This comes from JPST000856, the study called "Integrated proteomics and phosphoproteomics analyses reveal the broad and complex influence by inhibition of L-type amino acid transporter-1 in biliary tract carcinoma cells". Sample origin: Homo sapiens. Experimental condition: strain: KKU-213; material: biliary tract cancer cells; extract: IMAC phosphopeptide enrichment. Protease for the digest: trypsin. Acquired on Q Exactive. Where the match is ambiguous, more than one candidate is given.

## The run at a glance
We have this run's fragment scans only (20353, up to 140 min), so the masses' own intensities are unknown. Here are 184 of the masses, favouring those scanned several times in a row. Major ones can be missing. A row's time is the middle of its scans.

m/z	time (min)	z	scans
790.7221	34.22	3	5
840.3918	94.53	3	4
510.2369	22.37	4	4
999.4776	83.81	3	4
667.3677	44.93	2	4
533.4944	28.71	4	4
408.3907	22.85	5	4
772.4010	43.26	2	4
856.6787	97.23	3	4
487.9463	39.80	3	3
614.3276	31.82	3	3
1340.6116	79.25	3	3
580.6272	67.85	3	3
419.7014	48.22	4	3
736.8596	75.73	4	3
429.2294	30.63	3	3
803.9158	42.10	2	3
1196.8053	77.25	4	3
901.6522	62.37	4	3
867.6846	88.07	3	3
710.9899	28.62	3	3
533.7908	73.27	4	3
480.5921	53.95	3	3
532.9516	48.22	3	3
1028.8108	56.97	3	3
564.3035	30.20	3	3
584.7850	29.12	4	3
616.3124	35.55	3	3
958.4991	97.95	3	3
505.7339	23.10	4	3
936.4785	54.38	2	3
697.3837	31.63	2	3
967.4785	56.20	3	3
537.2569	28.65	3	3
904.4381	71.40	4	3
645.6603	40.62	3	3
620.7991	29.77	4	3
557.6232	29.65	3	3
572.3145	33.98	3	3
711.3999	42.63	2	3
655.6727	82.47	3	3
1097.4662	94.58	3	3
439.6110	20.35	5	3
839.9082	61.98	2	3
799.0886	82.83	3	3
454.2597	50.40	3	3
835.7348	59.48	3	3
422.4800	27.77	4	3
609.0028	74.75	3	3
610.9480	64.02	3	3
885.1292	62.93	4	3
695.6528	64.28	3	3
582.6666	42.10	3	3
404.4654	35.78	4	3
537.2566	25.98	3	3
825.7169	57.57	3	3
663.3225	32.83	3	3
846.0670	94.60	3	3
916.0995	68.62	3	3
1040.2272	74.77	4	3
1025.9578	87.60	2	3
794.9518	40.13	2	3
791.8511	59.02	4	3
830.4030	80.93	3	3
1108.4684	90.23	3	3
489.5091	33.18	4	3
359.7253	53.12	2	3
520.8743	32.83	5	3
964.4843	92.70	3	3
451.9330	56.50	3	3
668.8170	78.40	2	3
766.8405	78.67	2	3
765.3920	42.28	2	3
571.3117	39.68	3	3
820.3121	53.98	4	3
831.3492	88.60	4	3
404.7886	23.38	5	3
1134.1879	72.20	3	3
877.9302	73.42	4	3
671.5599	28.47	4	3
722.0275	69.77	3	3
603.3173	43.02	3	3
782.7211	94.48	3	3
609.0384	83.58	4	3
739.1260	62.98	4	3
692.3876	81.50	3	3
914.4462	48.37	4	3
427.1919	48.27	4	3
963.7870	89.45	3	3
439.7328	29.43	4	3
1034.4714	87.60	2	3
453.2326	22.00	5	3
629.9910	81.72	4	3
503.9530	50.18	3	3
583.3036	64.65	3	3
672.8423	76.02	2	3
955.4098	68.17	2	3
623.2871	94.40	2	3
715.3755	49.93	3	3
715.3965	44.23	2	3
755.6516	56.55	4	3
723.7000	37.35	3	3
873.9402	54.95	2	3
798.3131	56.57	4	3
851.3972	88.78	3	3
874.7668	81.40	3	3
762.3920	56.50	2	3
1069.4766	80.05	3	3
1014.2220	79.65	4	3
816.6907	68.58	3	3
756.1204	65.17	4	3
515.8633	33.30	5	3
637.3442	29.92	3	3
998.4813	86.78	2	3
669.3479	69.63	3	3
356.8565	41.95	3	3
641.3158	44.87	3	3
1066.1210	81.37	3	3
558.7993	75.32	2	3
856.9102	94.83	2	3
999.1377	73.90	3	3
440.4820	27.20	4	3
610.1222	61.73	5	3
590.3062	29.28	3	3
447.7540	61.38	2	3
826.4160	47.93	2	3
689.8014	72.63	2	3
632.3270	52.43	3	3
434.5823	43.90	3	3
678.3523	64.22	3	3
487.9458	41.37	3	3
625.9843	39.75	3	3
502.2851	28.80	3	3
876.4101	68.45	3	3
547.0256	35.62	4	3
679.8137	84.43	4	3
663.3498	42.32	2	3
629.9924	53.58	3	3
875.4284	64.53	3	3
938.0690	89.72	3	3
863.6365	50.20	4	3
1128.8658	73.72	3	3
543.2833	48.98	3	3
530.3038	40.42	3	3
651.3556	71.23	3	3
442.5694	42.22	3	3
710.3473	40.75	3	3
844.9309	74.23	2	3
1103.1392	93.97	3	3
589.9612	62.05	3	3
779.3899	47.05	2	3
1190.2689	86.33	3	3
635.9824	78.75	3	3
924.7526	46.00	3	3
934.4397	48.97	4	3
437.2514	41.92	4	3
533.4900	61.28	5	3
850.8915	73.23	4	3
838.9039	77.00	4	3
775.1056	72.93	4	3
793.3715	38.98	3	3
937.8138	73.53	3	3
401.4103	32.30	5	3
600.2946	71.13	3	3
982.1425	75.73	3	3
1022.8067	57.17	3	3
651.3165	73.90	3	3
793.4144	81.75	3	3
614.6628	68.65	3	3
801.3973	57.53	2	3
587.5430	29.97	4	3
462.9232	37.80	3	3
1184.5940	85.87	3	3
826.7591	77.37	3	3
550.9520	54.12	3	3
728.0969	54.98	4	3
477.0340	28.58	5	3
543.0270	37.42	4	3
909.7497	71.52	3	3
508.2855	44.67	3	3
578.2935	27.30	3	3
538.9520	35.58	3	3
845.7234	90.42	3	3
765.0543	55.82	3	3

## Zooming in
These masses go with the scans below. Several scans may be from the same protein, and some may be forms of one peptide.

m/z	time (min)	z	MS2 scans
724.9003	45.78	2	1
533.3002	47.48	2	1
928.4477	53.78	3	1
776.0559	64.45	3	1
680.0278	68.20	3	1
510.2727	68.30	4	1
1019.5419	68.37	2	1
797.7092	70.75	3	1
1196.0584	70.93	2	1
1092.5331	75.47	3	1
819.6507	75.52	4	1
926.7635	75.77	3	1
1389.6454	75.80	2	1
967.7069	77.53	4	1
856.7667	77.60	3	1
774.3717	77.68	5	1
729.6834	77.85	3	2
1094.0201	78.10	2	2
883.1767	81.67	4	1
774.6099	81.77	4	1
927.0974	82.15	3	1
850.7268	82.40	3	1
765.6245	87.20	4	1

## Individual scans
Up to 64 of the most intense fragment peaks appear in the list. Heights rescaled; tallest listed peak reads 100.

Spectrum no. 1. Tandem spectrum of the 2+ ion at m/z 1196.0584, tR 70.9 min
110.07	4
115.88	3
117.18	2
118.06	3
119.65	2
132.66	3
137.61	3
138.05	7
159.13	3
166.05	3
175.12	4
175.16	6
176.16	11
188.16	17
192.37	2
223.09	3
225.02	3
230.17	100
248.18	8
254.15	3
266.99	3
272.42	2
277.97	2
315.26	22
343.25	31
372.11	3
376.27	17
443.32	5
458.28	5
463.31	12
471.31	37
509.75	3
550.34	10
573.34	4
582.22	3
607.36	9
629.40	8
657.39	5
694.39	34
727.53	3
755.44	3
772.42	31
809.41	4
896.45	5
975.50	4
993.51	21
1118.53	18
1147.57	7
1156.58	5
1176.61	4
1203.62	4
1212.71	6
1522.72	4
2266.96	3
Likeliest peptide: [TMT6plex]-LQWDGSSDLS[Phospho]PSDSGSSK[TMT6plex]
How sure: firm
What each peak is:
376.27 y1 +K[TMT6plex]
463.31 y2 +S
550.34 y3 +S
607.36 y4 +G
694.39 y5 +S
809.41 y6 +D
896.45 y7 +S
993.51 y8 +P
343.25 b1 +[TMT6plex]-L
471.31 b2 +Q
657.39 b3 +W
772.42 b4 +D
1118.53 b8
975.50 y8-18
315.26 a1
443.32 a2
629.40 a3
230.17 cleaved tag

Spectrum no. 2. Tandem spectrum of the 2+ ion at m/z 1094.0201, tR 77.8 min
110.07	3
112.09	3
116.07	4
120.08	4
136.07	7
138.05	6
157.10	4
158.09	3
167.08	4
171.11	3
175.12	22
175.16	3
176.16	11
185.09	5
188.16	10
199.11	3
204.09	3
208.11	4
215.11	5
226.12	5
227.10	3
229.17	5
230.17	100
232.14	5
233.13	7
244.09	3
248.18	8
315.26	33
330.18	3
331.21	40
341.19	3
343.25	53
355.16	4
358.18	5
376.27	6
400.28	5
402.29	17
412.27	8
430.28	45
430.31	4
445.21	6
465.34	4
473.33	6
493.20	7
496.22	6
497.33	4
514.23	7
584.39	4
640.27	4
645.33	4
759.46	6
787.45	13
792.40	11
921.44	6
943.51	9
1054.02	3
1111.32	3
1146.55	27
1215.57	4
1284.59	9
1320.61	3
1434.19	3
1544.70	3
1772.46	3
Likeliest peptide: [TMT6plex]-LSPPYSS[Phospho]PQEFAQDVGR
How sure: good
Next best: [TMT6plex]-LSPPYS[Phospho]SPQEFAQDVGR [speculative]
What each peak is, assuming the first:
175.12 y1 +R
232.14 y2 +G
331.21 y3 +V
645.33 y6 +AQD
792.40 y7 +F
921.44 y8 +E
1146.55 y10 +PQ
343.25 b1 +[TMT6plex]-L
430.28 b2 +S
787.45 b5 +PPY
158.09 y1-17
215.11 y2-17
1215.57 y11-98
412.27 b2-18
943.51 b7-98
315.26 a1
402.29 a2
759.46 a5
157.10 internal VG
167.08 internal SP-18
185.09 internal SP
226.12 internal PQ
244.09 internal QD
355.16 internal PQE
358.18 internal PPY
445.21 internal SPPY
112.09 immonium R-17
120.08 immonium F
136.07 immonium Y
230.17 cleaved tag

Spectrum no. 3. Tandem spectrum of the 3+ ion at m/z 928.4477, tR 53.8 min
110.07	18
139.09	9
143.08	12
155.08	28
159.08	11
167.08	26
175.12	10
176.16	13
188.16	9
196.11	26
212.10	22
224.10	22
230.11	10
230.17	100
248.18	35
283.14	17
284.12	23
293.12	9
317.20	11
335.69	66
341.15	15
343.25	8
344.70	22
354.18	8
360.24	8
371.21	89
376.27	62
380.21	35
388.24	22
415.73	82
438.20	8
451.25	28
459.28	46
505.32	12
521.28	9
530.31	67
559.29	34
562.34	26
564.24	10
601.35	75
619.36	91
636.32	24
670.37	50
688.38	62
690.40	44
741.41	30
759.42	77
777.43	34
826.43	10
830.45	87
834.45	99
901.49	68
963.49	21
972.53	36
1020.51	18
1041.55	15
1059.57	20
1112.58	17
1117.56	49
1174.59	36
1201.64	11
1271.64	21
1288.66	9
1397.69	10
Likeliest peptide: [TMT6plex]-SAAAASAAAASAASGS[Phospho]PGPGEGSAGGEK[TMT6plex]
How sure: good
Next best: [TMT6plex]-SAAAASAAAASAAS[Phospho]GSPGPGEGSAGGEK[TMT6plex] [speculative]
What each peak is, assuming the first:
376.27 y1 +K[TMT6plex]
505.32 y2 +E
562.34 y3 +G
619.36 y4 +G
690.40 y5 +A
777.43 y6 +S
834.45 y7 +G
963.49 y8 +E
1020.51 y9 +G
1117.56 y10 +P
559.29 y10^2
1174.59 y11 +G
1271.64 y12 +P
636.32 y12^2
317.20 b1 +[TMT6plex]-S
388.24 b2 +A
459.28 b3 +A
530.31 b4 +A
601.35 b5 +A
688.38 b6 +S
759.42 b7 +A
830.45 b8 +A
901.49 b9 +A
972.53 b10 +A
1059.57 b11 +S
1201.64 b13 +AA
1288.66 b14 +S
380.21 y6-18^2
1397.69 y14-98
670.37 b6-18
741.41 b7-18
1041.55 b11-18
1112.58 b12-18
360.24 a2
143.08 internal AA
155.08 internal PG
159.08 internal AS
212.10 internal GPG
230.11 internal AAS
284.12 internal PGE
341.15 internal GPGE
438.20 internal PGPGE
230.17 cleaved tag

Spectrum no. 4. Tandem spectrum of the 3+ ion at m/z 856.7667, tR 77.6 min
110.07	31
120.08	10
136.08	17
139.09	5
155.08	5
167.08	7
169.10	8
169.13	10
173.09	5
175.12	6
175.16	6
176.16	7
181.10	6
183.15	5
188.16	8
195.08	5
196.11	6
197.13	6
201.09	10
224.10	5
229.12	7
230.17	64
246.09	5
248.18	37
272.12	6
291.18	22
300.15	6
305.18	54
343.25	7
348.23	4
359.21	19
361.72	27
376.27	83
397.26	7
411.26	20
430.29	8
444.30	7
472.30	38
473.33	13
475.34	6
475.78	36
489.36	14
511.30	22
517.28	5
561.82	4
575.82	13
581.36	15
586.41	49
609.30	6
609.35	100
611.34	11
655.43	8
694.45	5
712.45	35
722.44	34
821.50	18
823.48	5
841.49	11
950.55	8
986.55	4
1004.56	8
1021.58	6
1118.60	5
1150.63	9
Likeliest peptide: [TMT6plex]-ELHIVEAEAMNYEGS[Phospho]PIK[TMT6plex]
How sure: firm
What each peak is:
376.27 y1 +K[TMT6plex]
489.36 y2 +I
586.41 y3 +P
359.21 b1 +[TMT6plex]-E
472.30 b2 +L
609.35 b3 +H
305.18 b3^2
722.44 b4 +I
361.72 b4^2
821.50 b5 +V
411.26 b5^2
950.55 b6 +E
475.78 b6^2
1021.58 b7 +A
511.30 b7^2
1150.63 b8 +E
575.82 b8^2
611.34 b9^2 +A
655.43 y4-98
712.45 y5-98
841.49 y6-98
1004.56 y7-98
1118.60 y8-98
444.30 a2
581.36 a3
694.45 a4
173.09 internal EA-28
201.09 internal EA
229.12 internal VE
246.09 internal MN
272.12 internal AEA
300.15 internal VEA
110.07 immonium H
136.08 immonium Y
230.17 cleaved tag

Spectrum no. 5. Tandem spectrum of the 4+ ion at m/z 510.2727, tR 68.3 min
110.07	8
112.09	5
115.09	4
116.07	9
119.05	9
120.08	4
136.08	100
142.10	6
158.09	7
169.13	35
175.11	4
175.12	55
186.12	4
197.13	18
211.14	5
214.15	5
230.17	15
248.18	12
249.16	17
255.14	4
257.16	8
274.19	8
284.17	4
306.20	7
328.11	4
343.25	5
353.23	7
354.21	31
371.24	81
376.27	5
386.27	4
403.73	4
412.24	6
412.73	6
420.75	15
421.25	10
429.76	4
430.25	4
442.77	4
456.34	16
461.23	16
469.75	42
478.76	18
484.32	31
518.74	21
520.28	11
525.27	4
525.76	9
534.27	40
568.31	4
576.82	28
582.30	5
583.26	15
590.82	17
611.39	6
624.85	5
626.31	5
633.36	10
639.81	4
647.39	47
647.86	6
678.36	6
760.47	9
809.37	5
Likeliest peptide: [TMT6plex]-RRS[Phospho]PDDELLYLPVR
How sure: firm
What each peak is:
175.12 y1 +R
274.19 y2 +V
371.24 y3 +P
186.12 y3^2
484.32 y4 +L
647.39 y5 +Y
760.47 y6 +L
386.27 b1 +[TMT6plex]-R
461.23 b5^2
518.74 b6^2 +D
583.26 b7^2 +E
639.81 b8^2 +L
158.09 y1-17
257.16 y2-17
353.23 y3-18
354.21 y3-17
611.39 b3-98
306.20 b3-98^2
412.24 b5-98^2
469.75 b6-98^2
534.27 b7-98^2
590.82 b8-98^2
169.13 internal PV-28
197.13 internal PV
211.14 internal LP
328.11 internal PDD
112.09 immonium R-17
136.08 immonium Y
230.17 cleaved tag

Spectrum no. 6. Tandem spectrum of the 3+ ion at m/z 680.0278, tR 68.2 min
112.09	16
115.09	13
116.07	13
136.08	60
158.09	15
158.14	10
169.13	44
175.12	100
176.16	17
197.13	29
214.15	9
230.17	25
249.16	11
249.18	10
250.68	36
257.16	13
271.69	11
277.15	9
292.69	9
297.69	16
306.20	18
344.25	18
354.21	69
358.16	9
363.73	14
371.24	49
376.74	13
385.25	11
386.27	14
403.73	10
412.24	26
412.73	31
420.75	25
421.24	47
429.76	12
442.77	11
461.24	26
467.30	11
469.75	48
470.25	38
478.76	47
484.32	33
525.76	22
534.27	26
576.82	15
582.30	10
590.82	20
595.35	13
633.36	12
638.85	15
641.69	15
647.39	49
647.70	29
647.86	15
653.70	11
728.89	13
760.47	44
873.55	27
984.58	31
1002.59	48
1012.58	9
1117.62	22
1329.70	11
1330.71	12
The same neutral mass as scan 5, in a different charge state and at about the same time. The peaks in common include that scan's b1, y1, y3, y4, y5 and y6.
Likeliest peptide: [TMT6plex]-RRS[Phospho]PDDELLYLPVR
How sure: firm
What each peak is:
175.12 y1 +R
371.24 y3 +PV
484.32 y4 +L
647.39 y5 +Y
760.47 y6 +L
873.55 y7 +L
1002.59 y8 +E
1117.62 y9 +D
1329.70 y11 +PD
386.27 b1 +[TMT6plex]-R
271.69 b2^2 +R
158.09 y1-17
257.16 y2-17
354.21 y3-17
467.30 y4-17
984.58 y8-18
306.20 b3-98^2
412.24 b5-98^2
469.75 b6-98^2
534.27 b7-98^2
590.82 b8-98^2
728.89 b10-98^2
169.13 internal PV-28
197.13 internal PV
249.16 internal LY-28
277.15 internal LY
358.16 internal DEL
112.09 immonium R-17
136.08 immonium Y
230.17 cleaved tag
1330.71 y11 isotope

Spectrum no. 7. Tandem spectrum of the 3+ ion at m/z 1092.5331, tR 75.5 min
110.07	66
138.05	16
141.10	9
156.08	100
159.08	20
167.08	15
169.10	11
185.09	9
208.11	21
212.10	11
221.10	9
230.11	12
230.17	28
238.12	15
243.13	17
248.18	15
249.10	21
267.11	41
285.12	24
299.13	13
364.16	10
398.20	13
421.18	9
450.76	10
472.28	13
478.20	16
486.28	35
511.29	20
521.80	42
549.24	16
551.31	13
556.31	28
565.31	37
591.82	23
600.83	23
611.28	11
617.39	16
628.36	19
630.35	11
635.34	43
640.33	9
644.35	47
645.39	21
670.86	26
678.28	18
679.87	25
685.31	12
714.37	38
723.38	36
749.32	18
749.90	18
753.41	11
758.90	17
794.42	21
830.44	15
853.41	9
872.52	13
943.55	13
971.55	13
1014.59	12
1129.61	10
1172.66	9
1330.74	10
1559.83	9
Likeliest peptide: [TMT6plex]-RSTAPSAAASASASAAASS[Phospho]PAGGGAEALELLEH
How sure: fair
Next best: [TMT6plex]-RSTAPSAAASASASAAAS[Phospho]SPAGGGAEALELLEH [speculative]
What each peak is, assuming the first:
156.08 y1 +H
285.12 y2 +E
398.20 y3 +L
511.29 y4 +L
640.33 y5 +E
753.41 y6 +L
645.39 b4
450.76 b7^2 +PSA
971.55 b8 +A
486.28 b8^2
521.80 b9^2 +A
1129.61 b10 +S
565.31 b10^2
600.83 b11^2 +A
644.35 b12^2 +S
679.87 b13^2 +A
723.38 b14^2 +S
758.90 b15^2 +A
794.42 b16^2 +A
267.11 y2-18
628.36 b4-17
556.31 b10-18^2
591.82 b11-18^2
635.34 b12-18^2
670.86 b13-18^2
714.37 b14-18^2
749.90 b15-18^2
617.39 a4
943.55 a8
141.10 internal AP-28
159.08 internal SA
167.08 internal PS-18
169.10 internal AP
185.09 internal PS
212.10 internal SAA-18
230.11 internal SAA
243.13 internal LE
110.07 immonium H
230.17 cleaved tag

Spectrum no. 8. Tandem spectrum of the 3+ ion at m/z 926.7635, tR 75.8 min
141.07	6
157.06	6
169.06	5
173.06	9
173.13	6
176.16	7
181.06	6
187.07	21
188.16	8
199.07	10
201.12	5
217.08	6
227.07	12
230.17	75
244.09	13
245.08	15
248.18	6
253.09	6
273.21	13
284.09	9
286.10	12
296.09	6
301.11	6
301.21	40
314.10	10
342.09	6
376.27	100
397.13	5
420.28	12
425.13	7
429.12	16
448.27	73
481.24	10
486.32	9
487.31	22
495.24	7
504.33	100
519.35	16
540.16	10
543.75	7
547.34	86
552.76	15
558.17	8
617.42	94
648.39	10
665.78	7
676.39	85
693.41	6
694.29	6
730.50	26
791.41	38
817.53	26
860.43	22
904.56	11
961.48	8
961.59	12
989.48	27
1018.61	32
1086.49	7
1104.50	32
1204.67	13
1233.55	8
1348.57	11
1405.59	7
Likeliest peptide: [TMT6plex]-AFVEDS[Phospho]EDEDGAGEGGSSLLQK[TMT6plex]
How sure: firm
What each peak is:
376.27 y1 +K[TMT6plex]
504.33 y2 +Q
617.42 y3 +L
730.50 y4 +L
817.53 y5 +S
904.56 y6 +S
961.59 y7 +G
1018.61 y8 +G
1204.67 y10 +GE
301.21 b1 +[TMT6plex]-A
448.27 b2 +F
547.34 b3 +V
676.39 b4 +E
791.41 b5 +D
486.32 y2-18
487.31 y2-17
860.43 b6-98
989.48 b7-98
1104.50 b8-98
1233.55 b9-98
1348.57 b10-98
1405.59 b11-98
273.21 a1
420.28 a2
519.35 a3
648.39 a4
169.06 internal GE-18
173.06 internal DG
173.13 internal SL-28
187.07 internal GE
201.12 internal SL
217.08 internal ED-28
227.07 internal ED-18
244.09 internal DGA
245.08 internal ED
301.11 internal DGAG
230.17 cleaved tag

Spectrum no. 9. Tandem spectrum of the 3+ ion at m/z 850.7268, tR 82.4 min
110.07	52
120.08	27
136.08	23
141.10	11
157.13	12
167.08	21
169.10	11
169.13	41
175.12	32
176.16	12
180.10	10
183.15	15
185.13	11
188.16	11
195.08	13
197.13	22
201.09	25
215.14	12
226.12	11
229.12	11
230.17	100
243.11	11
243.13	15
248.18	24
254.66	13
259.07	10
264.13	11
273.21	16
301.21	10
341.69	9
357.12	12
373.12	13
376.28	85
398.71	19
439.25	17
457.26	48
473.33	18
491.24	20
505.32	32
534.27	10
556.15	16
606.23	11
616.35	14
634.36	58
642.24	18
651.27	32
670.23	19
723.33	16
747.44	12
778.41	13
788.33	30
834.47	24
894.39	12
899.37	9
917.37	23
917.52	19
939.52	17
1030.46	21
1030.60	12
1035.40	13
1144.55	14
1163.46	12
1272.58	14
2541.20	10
Likeliest peptide: [TMT6plex]-ASS[Phospho]PAGGGAEALELLEHC[Carbamidomethyl]GVC[Carbamidomethyl]R
How sure: good
Next best: [TMT6plex]-AS[Phospho]SPAGGGAEALELLEHC[Carbamidomethyl]GVC[Carbamidomethyl]R [speculative]
What each peak is, assuming the first:
175.12 y1 +R
491.24 y4 +GVC[Carbamidomethyl]
651.27 y5 +C[Carbamidomethyl]
788.33 y6 +H
917.37 y7 +E
1030.46 y8 +L
1272.58 y10 +EL
301.21 b1 +[TMT6plex]-A
723.33 b5
894.39 b8 +GGG
899.37 y7-18
457.26 b3-98
273.21 a1
226.12 internal PAG
243.11 internal AGGG
110.07 immonium H
230.17 cleaved tag

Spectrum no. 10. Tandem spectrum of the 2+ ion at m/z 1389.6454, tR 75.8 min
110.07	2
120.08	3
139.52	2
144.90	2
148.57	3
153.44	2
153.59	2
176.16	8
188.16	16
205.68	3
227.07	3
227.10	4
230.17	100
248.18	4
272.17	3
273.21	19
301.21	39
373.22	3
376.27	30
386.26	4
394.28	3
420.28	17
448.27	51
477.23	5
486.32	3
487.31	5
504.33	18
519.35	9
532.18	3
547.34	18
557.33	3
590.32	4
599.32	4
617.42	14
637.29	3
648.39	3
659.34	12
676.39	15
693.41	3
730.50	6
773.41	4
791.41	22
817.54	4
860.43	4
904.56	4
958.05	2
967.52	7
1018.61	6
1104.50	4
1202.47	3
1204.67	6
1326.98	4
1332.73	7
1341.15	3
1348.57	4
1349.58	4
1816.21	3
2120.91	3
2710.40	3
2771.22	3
The same neutral mass as scan 8, at another charge and at about the same time. The peaks in common include that scan's y1, y2, y3, y4, y5, y6, y8 and y10.
Likeliest peptide: [TMT6plex]-AFVEDS[Phospho]EDEDGAGEGGSSLLQK[TMT6plex]
How sure: firm
What each peak is:
376.27 y1 +K[TMT6plex]
504.33 y2 +Q
617.42 y3 +L
730.50 y4 +L
817.54 y5 +S
904.56 y6 +S
1018.61 y8 +GG
1204.67 y10 +GE
1332.73 y12 +GA
301.21 b1 +[TMT6plex]-A
448.27 b2 +F
547.34 b3 +V
676.39 b4 +E
791.41 b5 +D
1202.47 b8 +S[Phospho]ED
486.32 y2-18
487.31 y2-17
860.43 b6-98
1104.50 b8-98
1348.57 b10-98
273.21 a1
420.28 a2
519.35 a3
648.39 a4
120.08 immonium F
230.17 cleaved tag
1349.58 b10-98 isotope

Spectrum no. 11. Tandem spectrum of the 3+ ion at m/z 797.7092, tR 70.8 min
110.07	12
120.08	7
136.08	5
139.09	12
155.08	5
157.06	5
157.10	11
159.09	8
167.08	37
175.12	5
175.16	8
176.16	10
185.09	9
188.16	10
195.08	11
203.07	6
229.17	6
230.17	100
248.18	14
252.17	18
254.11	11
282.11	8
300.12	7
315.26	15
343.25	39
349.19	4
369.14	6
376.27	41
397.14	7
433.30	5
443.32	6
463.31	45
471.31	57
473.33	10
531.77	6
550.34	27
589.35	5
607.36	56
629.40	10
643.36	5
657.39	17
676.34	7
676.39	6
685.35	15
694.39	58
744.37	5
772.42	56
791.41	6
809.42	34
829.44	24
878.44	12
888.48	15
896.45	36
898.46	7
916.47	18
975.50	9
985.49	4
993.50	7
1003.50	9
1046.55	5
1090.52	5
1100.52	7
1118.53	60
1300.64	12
Same neutral mass as scan 1, at another charge and at about the same time. The peaks in common include that scan's y1, y2, y3, y4, y5, y6, y7 and y8.
Likeliest peptide: [TMT6plex]-LQWDGSSDLS[Phospho]PSDSGSSK[TMT6plex]
How sure: firm
What each peak is:
376.27 y1 +K[TMT6plex]
463.31 y2 +S
550.34 y3 +S
607.36 y4 +G
694.39 y5 +S
809.42 y6 +D
896.45 y7 +S
993.50 y8 +P
343.25 b1 +[TMT6plex]-L
471.31 b2 +Q
657.39 b3 +W
772.42 b4 +D
829.44 b5 +G
916.47 b6 +S
1003.50 b7 +S
1118.53 b8 +D
589.35 y4-18
676.39 y5-18
791.41 y6-18
878.44 y7-18
531.77 y9-98^2
898.46 b6-18
985.49 b7-18
1100.52 b8-18
1300.64 b10-98
315.26 a1
443.32 a2
629.40 a3
888.48 a6
975.50 a7
157.10 internal PS-28
167.08 internal PS-18
185.09 internal PS
203.07 internal SD
282.11 internal PSD-18
300.12 internal PSD
159.09 immonium W
230.17 cleaved tag

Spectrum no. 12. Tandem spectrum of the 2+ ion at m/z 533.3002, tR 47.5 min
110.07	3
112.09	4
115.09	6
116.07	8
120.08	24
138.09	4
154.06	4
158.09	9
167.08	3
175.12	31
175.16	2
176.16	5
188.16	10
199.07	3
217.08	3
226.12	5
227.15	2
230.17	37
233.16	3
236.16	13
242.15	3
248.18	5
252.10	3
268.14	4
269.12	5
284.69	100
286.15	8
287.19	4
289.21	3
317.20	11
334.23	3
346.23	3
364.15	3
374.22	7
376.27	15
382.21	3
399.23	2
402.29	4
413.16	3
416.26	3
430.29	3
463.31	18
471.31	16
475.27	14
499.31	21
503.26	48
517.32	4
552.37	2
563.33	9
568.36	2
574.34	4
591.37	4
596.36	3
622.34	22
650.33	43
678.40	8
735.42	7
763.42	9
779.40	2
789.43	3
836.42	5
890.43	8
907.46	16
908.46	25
Likeliest peptide: [TMT6plex]-VSSM[Oxidation]LQR
How sure: good
What each peak is:
175.12 y1 +R
416.26 y3 +LQ
650.33 b4
763.42 b5 +L
158.09 y1-17
286.15 y2-17
399.23 y3-17
112.09 immonium R-17
230.17 cleaved tag

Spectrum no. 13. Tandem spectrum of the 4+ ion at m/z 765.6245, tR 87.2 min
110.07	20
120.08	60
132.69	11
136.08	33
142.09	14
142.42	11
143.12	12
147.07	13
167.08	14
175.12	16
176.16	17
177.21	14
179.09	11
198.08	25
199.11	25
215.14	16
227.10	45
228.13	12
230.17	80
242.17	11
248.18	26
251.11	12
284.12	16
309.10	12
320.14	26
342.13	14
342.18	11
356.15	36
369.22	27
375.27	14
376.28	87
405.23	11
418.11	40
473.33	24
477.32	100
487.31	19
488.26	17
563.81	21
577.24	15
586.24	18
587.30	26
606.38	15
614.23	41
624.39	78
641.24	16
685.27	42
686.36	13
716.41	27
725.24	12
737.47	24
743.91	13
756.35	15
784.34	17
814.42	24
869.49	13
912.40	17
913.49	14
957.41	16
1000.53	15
Likeliest peptide: [Acetyl]-AHS[Phospho]PVAVQVPGM[Oxidation]QNNIADPEELFTK[TMT6plex]
How sure: good
What each peak is:
376.28 y1 +K[TMT6plex]
477.32 y2 +T
624.39 y3 +F
737.47 y4 +L
251.11 b2 +[Acetyl]-AH
418.11 b3 +S[Phospho]
614.23 b5 +PV
685.27 b6 +A
784.34 b7 +V
912.40 b8 +Q
606.38 y3-18
320.14 b3-98
587.30 b6-98
686.36 b7-98
814.42 b8-98
913.49 b9-98
586.24 a5
756.35 a7
199.11 internal PE-28
227.10 internal PE
228.13 internal VQ
284.12 internal ADP
342.13 internal DPE
356.15 internal PEE
110.07 immonium H
120.08 immonium F
230.17 cleaved tag

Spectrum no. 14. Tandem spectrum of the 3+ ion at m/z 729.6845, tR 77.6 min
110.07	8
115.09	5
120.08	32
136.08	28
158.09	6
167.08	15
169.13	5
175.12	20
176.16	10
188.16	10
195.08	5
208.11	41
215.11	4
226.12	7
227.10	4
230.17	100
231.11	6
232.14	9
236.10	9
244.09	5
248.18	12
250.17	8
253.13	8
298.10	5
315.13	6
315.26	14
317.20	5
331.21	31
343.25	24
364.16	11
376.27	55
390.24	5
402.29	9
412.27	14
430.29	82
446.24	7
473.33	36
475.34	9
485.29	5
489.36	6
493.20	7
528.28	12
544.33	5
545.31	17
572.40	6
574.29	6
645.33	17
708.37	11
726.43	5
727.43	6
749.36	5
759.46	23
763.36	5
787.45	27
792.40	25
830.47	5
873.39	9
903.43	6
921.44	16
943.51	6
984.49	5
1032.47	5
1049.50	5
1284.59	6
Same neutral mass as scan 2, at another charge and at about the same time. Shared peaks include scan 2's b2, b5, y1, y2, y3, y6, y7 and y8.
Likeliest peptide: [TMT6plex]-LSPPYSS[Phospho]PQEFAQDVGR
How sure: fair
Next best: [TMT6plex]-LSPPYS[Phospho]SPQEFAQDVGR [speculative]
What each peak is, assuming the first:
175.12 y1 +R
232.14 y2 +G
331.21 y3 +V
446.24 y4 +D
574.29 y5 +Q
645.33 y6 +A
792.40 y7 +F
921.44 y8 +E
1049.50 y9 +Q
343.25 b1 +[TMT6plex]-L
430.29 b2 +S
787.45 b5 +PPY
158.09 y1-17
215.11 y2-17
903.43 y8-18
1032.47 y9-17
412.27 b2-18
943.51 b7-98
315.26 a1
402.29 a2
759.46 a5
226.12 internal PQ
244.09 internal QD
315.13 internal AQD
120.08 immonium F
136.08 immonium Y
230.17 cleaved tag

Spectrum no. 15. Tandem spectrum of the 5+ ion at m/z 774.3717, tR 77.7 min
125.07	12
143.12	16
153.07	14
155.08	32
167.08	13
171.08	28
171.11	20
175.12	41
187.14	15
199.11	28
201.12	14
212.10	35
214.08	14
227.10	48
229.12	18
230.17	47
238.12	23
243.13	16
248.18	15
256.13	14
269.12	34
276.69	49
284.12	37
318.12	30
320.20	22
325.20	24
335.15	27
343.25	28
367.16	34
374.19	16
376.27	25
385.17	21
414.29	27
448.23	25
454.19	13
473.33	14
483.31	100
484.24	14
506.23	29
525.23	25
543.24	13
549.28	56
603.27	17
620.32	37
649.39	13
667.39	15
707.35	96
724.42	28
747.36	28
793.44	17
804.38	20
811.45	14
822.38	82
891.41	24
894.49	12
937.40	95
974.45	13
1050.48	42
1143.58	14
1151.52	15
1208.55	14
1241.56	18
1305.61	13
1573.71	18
Likeliest peptide: [TMT6plex]-LAS[Phospho]PSGSTSSGLEVVAPEGTSAPGGGPGTLDDSATIC[Carbamidomethyl]R
How sure: firm
What each peak is:
175.12 y1 +R
335.15 y2 +C[Carbamidomethyl]
448.23 y3 +I
549.28 y4 +T
620.32 y5 +A
707.35 y6 +S
822.38 y7 +D
937.40 y8 +D
1050.48 y9 +L
1151.52 y10 +T
1208.55 y11 +G
1305.61 y12 +P
1573.71 y16
343.25 b1 +[TMT6plex]-L
414.29 b2 +A
1241.56 b11
318.12 y2-17
483.31 b3-98
667.39 b5-98
747.36 b5-18
724.42 b6-98
804.38 b6-18
811.45 b7-98
891.41 b7-18
1143.58 b11-98
143.12 internal GL-28
155.08 internal PG
171.11 internal GL
199.11 internal PE-28
201.12 internal EV-28
212.10 internal PGG
227.10 internal PE
229.12 internal EV
238.12 internal SAP-18
243.13 internal LE
256.13 internal SAP
269.12 internal PGGG
284.12 internal PEG
385.17 internal PEGT
484.24 internal PGTLD
543.24 internal PEGTSA
230.17 cleaved tag

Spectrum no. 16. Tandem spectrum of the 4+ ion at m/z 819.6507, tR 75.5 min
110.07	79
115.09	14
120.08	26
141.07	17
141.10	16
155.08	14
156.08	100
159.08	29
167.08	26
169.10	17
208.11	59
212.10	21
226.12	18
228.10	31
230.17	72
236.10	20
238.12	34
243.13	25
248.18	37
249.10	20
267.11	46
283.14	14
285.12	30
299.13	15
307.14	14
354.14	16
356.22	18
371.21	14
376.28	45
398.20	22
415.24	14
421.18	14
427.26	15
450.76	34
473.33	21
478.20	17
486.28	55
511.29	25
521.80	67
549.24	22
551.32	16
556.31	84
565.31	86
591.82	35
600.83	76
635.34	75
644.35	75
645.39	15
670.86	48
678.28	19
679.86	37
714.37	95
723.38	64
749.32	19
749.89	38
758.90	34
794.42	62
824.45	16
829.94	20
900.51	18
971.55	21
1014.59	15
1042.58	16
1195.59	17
Likeliest peptide: [TMT6plex]-RSTAPSAAASASASAAASS[Phospho]PAGGGAEALELLEH
How sure: fair
Next best: [TMT6plex]-RSTAPSAAASASASAAAS[Phospho]SPAGGGAEALELLEH [speculative]
What each peak is, assuming the first:
156.08 y1 +H
285.12 y2 +E
398.20 y3 +L
511.29 y4 +L
824.45 y7 +ALE
1195.59 y12
645.39 b4
415.24 b6^2 +PS
900.51 b7 +A
450.76 b7^2
971.55 b8 +A
486.28 b8^2
1042.58 b9 +A
521.80 b9^2
565.31 b10^2 +S
600.83 b11^2 +A
644.35 b12^2 +S
679.86 b13^2 +A
723.38 b14^2 +S
758.90 b15^2 +A
794.42 b16^2 +A
829.94 b17^2 +A
267.11 y2-18
556.31 b10-18^2
591.82 b11-18^2
635.34 b12-18^2
670.86 b13-18^2
714.37 b14-18^2
749.89 b15-18^2
1014.59 a9
141.07 internal SA-18
141.10 internal AP-28
159.08 internal SA
169.10 internal AP
226.12 internal PAG
243.13 internal LE
283.14 internal PAGG
356.22 internal LEL
427.26 internal ALEL
110.07 immonium H
230.17 cleaved tag

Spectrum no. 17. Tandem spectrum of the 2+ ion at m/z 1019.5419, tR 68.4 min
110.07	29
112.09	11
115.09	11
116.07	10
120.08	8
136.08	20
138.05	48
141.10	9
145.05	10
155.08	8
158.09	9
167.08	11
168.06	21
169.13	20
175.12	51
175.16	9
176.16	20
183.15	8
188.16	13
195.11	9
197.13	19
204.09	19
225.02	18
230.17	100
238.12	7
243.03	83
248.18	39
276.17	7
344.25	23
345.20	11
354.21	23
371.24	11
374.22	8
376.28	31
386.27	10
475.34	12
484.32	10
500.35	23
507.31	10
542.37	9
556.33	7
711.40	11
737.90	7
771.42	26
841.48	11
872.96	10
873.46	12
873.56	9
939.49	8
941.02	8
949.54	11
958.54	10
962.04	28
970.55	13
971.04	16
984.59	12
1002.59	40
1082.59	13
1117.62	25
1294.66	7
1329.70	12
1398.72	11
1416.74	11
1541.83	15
The same neutral mass as scan 5, in a different charge state and at about the same time. Recurring here: scan 5's b1, y1, y3 and y4.
Likeliest peptide: [TMT6plex]-RRS[Phospho]PDDELLYLPVR
How sure: firm
What each peak is:
175.12 y1 +R
371.24 y3 +PV
484.32 y4 +L
873.56 y7 +LLY
1002.59 y8 +E
1117.62 y9 +D
1329.70 y11 +PD
386.27 b1 +[TMT6plex]-R
542.37 b2 +R
158.09 y1-17
354.21 y3-17
984.59 y8-18
1398.72 y12-98
970.55 prec-98^2
112.09 immonium R-17
136.08 immonium Y
230.17 cleaved tag

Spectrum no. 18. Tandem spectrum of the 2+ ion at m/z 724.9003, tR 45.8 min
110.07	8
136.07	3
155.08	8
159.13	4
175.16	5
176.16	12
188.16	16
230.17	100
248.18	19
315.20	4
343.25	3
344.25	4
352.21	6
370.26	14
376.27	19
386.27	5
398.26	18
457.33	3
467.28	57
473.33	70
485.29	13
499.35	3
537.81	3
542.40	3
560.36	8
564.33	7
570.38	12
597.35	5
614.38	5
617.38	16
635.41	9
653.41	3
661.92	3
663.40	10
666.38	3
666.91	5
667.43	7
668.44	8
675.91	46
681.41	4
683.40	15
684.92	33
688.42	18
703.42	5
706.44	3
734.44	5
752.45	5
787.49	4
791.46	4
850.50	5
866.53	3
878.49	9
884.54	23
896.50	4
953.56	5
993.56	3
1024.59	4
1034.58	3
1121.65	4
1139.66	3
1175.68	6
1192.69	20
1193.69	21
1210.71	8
Likeliest peptide: [TMT6plex]-PAS[Phospho]PVAGSPK[TMT6plex]
How sure: firm
What each peak is:
376.27 y1 +K[TMT6plex]
473.33 y2 +P
560.36 y3 +S
617.38 y4 +G
688.42 y5 +A
787.49 y6 +V
884.54 y7 +P
398.26 b2 +[TMT6plex]-PA
866.53 y7-18
953.56 y8-98
1024.59 y9-98
467.28 b3-98
564.33 b4-98
663.40 b5-98
734.44 b6-98
791.46 b7-98
878.49 b8-98
370.26 a2
675.91 prec-98^2
230.17 cleaved tag

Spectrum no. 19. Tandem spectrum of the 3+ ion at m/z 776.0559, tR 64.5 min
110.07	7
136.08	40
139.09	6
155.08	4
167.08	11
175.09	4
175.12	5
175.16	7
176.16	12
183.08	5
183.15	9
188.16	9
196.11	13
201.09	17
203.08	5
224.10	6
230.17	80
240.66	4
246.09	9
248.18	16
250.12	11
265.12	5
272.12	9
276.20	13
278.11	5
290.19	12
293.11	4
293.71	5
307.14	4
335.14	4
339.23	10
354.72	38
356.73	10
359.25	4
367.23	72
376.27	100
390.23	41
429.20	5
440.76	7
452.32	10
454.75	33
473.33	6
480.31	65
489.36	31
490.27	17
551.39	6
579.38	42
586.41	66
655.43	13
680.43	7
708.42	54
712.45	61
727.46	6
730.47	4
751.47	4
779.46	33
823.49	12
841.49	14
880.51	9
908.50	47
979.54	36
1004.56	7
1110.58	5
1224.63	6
Relative to scan 4, the neutral mass is about 242.13 Da lighter. Recurring here: scan 4's y1, y2 and y3. Moved by the same mass, divided by the ion's charge: that scan's b3 to 367.23 (b1 here), b4 to 480.31 (b2 here), b4^2 to 240.66 (b2^2 here), b5 to 579.38 (b3 here), b5^2 to 290.19 (b3^2 here).
Likeliest peptide: [TMT6plex]-HIVEAEAMNYEGS[Phospho]PIK[TMT6plex]
How sure: firm
What each peak is:
376.27 y1 +K[TMT6plex]
489.36 y2 +I
586.41 y3 +P
293.71 y3^2
367.23 b1 +[TMT6plex]-H
480.31 b2 +I
240.66 b2^2
579.38 b3 +V
290.19 b3^2
708.42 b4 +E
354.72 b4^2
779.46 b5 +A
390.23 b5^2
908.50 b6 +E
454.75 b6^2
979.54 b7 +A
490.27 b7^2
1110.58 b8 +M
1224.63 b9 +N
359.25 y1-17
655.43 y4-98
712.45 y5-98
356.73 y5-98^2
841.49 y6-98
1004.56 y7-98
339.23 a1
452.32 a2
551.39 a3
680.43 a4
751.47 a5
880.51 a6
175.09 internal AM-28
183.08 internal EA-18
201.09 internal EA
203.08 internal AM
246.09 internal MN
250.12 internal NY-28
265.12 internal YE-28
272.12 internal AEA
278.11 internal NY
293.11 internal YE
429.20 internal VEAE
110.07 immonium H
136.08 immonium Y
230.17 cleaved tag

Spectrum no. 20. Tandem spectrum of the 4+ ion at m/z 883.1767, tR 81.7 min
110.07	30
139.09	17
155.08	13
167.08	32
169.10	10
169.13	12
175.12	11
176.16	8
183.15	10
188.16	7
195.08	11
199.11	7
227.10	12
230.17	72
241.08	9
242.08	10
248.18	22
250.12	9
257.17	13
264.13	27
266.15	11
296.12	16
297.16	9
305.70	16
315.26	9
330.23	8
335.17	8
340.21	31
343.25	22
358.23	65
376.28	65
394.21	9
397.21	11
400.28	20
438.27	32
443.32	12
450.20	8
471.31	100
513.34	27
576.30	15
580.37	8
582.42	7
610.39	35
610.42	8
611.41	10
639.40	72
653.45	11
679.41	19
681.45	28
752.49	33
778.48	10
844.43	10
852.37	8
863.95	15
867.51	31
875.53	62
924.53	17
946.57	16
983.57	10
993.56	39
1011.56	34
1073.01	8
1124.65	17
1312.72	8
Likeliest peptide: [TMT6plex]-QLPALDGSLMGPES[Phospho]PPAQEEEAPVS[Phospho]PHK[TMT6plex]
How sure: firm
What each peak is:
376.28 y1 +K[TMT6plex]
513.34 y2 +H
257.17 y2^2
610.39 y3 +P
305.70 y3^2
358.23 b1 +[TMT6plex]-Q
471.31 b2 +L
639.40 b4 +PA
752.49 b5 +L
867.51 b6 +D
924.53 b7 +G
1011.56 b8 +S
1124.65 b9 +L
1312.72 b11 +MG
679.41 y4-98
340.21 y4-98^2
778.48 y5-98
875.53 y6-98
438.27 y6-98^2
946.57 y7-98
863.95 y14-98^2
993.56 b8-18
330.23 a1
443.32 a2
611.41 a4
983.57 a8
155.08 internal GP
169.10 internal PA
199.11 internal PE-28
227.10 internal PE
266.15 internal PPA
297.16 internal PAQ
394.21 internal PPAQ
397.21 internal PALD
110.07 immonium H
230.17 cleaved tag

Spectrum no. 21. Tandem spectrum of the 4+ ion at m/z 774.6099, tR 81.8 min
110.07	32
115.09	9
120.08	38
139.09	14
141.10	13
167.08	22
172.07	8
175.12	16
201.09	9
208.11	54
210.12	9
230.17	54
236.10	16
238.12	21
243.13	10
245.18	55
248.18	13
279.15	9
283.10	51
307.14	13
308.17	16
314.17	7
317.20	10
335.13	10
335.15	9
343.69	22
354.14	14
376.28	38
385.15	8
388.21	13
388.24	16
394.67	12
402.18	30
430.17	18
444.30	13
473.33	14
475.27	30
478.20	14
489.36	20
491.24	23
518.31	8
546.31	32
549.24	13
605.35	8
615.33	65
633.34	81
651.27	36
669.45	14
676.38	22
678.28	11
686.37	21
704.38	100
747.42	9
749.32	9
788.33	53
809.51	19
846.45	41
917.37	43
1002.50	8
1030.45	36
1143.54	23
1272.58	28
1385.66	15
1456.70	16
Against scan 9, the neutral mass is about 545.25 Da heavier. The peaks in common include that scan's y1, y4, y5, y6, y7, y8 and y10. Shifted by that mass: scan 9's b1 to 846.45 (b8 here).
Likeliest peptide: [TMT6plex]-SASASAAASS[Phospho]PAGGGAEALELLEHC[Carbamidomethyl]GVC[Carbamidomethyl]R
How sure: good
Next best: [TMT6plex]-SASASAAAS[Phospho]SPAGGGAEALELLEHC[Carbamidomethyl]GVC[Carbamidomethyl]R [speculative]
What each peak is, assuming the first:
175.12 y1 +R
335.15 y2 +C[Carbamidomethyl]
491.24 y4 +GV
651.27 y5 +C[Carbamidomethyl]
788.33 y6 +H
394.67 y6^2
917.37 y7 +E
1030.45 y8 +L
1143.54 y9 +L
1272.58 y10 +E
1385.66 y11 +L
1456.70 y12 +A
317.20 b1 +[TMT6plex]-S
388.24 b2 +A
475.27 b3 +S
546.31 b4 +A
633.34 b5 +S
704.38 b6 +A
846.45 b8 +AA
615.33 b5-18
686.37 b6-18
1002.50 b10-98
518.31 a4
605.35 a5
676.38 a6
172.07 internal GGG
201.09 internal AE
243.13 internal LE
314.17 internal EAL
110.07 immonium H
230.17 cleaved tag

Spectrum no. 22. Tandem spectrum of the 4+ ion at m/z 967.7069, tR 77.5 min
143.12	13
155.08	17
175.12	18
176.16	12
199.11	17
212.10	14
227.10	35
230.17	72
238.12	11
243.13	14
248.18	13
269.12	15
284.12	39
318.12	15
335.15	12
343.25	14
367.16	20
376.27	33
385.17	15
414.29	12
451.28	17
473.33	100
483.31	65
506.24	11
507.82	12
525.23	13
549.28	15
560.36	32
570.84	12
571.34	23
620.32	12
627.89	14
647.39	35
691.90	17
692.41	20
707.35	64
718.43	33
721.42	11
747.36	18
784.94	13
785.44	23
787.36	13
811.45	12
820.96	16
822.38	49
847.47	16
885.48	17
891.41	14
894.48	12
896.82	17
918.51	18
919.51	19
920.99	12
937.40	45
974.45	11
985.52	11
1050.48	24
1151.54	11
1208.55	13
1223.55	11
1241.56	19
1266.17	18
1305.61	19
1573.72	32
The same neutral mass as scan 15, at another charge and at about the same time. The peaks in common include scan 15's y6, y7, y8, y9, y10, y11, y12 and y16.
Likeliest peptide: [TMT6plex]-LAS[Phospho]PSGSTSSGLEVVAPEGTSAPGGGPGTLDDSATIC[Carbamidomethyl]R
How sure: good
What each peak is:
175.12 y1 +R
335.15 y2 +C[Carbamidomethyl]
549.28 y4 +TI
620.32 y5 +A
707.35 y6 +S
822.38 y7 +D
937.40 y8 +D
1050.48 y9 +L
1151.54 y10 +T
1208.55 y11 +G
1305.61 y12 +P
1573.72 y16
787.36 y16^2
343.25 b1 +[TMT6plex]-L
414.29 b2 +A
1241.56 b11
318.12 y2-17
483.31 b3-98
747.36 b5-18
811.45 b7-98
891.41 b7-18
1223.55 b11-18
212.10 internal PGG
269.12 internal PGGG
284.12 internal PEG
385.17 internal PEGT
230.17 cleaved tag

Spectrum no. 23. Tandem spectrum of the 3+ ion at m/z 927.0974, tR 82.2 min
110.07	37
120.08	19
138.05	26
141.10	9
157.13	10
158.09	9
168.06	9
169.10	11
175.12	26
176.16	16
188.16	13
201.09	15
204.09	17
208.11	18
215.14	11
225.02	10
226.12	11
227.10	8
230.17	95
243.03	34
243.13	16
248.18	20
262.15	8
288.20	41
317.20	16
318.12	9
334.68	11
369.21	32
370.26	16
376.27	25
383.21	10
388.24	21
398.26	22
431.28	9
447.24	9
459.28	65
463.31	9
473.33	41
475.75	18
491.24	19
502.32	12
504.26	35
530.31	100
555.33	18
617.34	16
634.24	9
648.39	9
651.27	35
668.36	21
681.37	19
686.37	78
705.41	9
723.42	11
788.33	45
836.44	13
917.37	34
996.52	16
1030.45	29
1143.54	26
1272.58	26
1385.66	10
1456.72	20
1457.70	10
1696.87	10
Relative to scan 9, this peptide measures about 229.11 Da heavier. Shared peaks include scan 9's y1, y4, y5, y6, y7, y8 and y10. Shifted by that mass: scan 9's b1 to 530.31 (b4 here).
Likeliest peptide: [TMT6plex]-SAAASS[Phospho]PAGGGAEALELLEHC[Carbamidomethyl]GVC[Carbamidomethyl]R
How sure: firm
What each peak is:
175.12 y1 +R
491.24 y4 +GVC[Carbamidomethyl]
651.27 y5 +C[Carbamidomethyl]
788.33 y6 +H
917.37 y7 +E
1030.45 y8 +L
1143.54 y9 +L
1272.58 y10 +E
1385.66 y11 +L
317.20 b1 +[TMT6plex]-S
388.24 b2 +A
459.28 b3 +A
530.31 b4 +A
617.34 b5 +S
158.09 y1-17
318.12 y2-17
634.24 y5-17
686.37 b6-98
431.28 a3
502.32 a4
141.10 internal PA-28
169.10 internal PA
201.09 internal AE
215.14 internal LE-28
226.12 internal PAG
243.13 internal LE
110.07 immonium H
230.17 cleaved tag

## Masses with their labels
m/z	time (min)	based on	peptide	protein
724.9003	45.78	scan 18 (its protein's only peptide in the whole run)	[TMT6plex]-PAS[Phospho]PVAGSPK[TMT6plex]	COASY (rests on one peptide)
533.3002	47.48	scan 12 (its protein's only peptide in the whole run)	[TMT6plex]-VSSM[Oxidation]LQR	CABIN1 (rests on one peptide)
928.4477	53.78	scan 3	[TMT6plex]-SAAAASAAAASAASGS[Phospho]PGPGEGSAGGEK[TMT6plex] (site uncertain)	TRIM28
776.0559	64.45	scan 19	[TMT6plex]-HIVEAEAMNYEGS[Phospho]PIK[TMT6plex]	NPM1
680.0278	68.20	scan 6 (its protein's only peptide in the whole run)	[TMT6plex]-RRS[Phospho]PDDELLYLPVR	TP63 (rests on one peptide)
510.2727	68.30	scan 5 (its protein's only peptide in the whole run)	[TMT6plex]-RRS[Phospho]PDDELLYLPVR	TP63 (rests on one peptide)
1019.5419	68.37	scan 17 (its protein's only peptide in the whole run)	[TMT6plex]-RRS[Phospho]PDDELLYLPVR	TP63 (rests on one peptide)
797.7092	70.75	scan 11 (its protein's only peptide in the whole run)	[TMT6plex]-LQWDGSSDLS[Phospho]PSDSGSSK[TMT6plex]	ATXN7L3 (rests on one peptide)
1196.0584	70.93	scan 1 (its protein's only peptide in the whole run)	[TMT6plex]-LQWDGSSDLS[Phospho]PSDSGSSK[TMT6plex]	ATXN7L3 (rests on one peptide)
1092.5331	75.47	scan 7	[TMT6plex]-RSTAPSAAASASASAAASS[Phospho]PAGGGAEALELLEH (site uncertain)	TRIM28
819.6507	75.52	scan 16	[TMT6plex]-RSTAPSAAASASASAAASS[Phospho]PAGGGAEALELLEH (site uncertain)	TRIM28
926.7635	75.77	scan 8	[TMT6plex]-AFVEDS[Phospho]EDEDGAGEGGSSLLQK[TMT6plex]	KRI1
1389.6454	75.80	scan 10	[TMT6plex]-AFVEDS[Phospho]EDEDGAGEGGSSLLQK[TMT6plex]	KRI1
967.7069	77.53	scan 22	[TMT6plex]-LAS[Phospho]PSGSTSSGLEVVAPEGTSAPGGGPGTLDDSATIC[Carbamidomethyl]R	TRIM28
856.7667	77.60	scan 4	[TMT6plex]-ELHIVEAEAMNYEGS[Phospho]PIK[TMT6plex]	NPM1
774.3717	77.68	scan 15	[TMT6plex]-LAS[Phospho]PSGSTSSGLEVVAPEGTSAPGGGPGTLDDSATIC[Carbamidomethyl]R	TRIM28
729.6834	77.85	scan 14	[TMT6plex]-LSPPYSS[Phospho]PQEFAQDVGR (site uncertain)	TRIM28
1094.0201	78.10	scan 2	[TMT6plex]-LSPPYSS[Phospho]PQEFAQDVGR (site uncertain)	TRIM28
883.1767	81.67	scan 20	[TMT6plex]-QLPALDGSLMGPES[Phospho]PPAQEEEAPVS[Phospho]PHK[TMT6plex]	KRI1
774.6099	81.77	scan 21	[TMT6plex]-SASASAAASS[Phospho]PAGGGAEALELLEHC[Carbamidomethyl]GVC[Carbamidomethyl]R (site uncertain)	TRIM28
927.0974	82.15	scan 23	[TMT6plex]-SAAASS[Phospho]PAGGGAEALELLEHC[Carbamidomethyl]GVC[Carbamidomethyl]R	TRIM28
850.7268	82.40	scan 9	[TMT6plex]-ASS[Phospho]PAGGGAEALELLEHC[Carbamidomethyl]GVC[Carbamidomethyl]R (site uncertain)	TRIM28
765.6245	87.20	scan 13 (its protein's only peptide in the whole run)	[Acetyl]-AHS[Phospho]PVAVQVPGM[Oxidation]QNNIADPEELFTK[TMT6plex]	STK26 (rests on one peptide)

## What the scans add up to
- Scans 2, 3, 7, 9, 14, 15, 16, 21, 22 and 23: 7 peptides of Transcription intermediary factor 1-beta (TRIM28, Q13263). These scans cover residues 4-69, 592-629 and 751-767 of its 835 residues.
- Scans 4 and 19: 2 peptides of Nucleophosmin (NPM1, P06748). These scans cover residues 56-73 of its 294 residues.
- Scans 8, 10 and 20: 2 peptides of Protein KRI1 homolog (KRI1, Q8N9T8). These scans cover residues 166-187 and 615-642 of its 703 residues.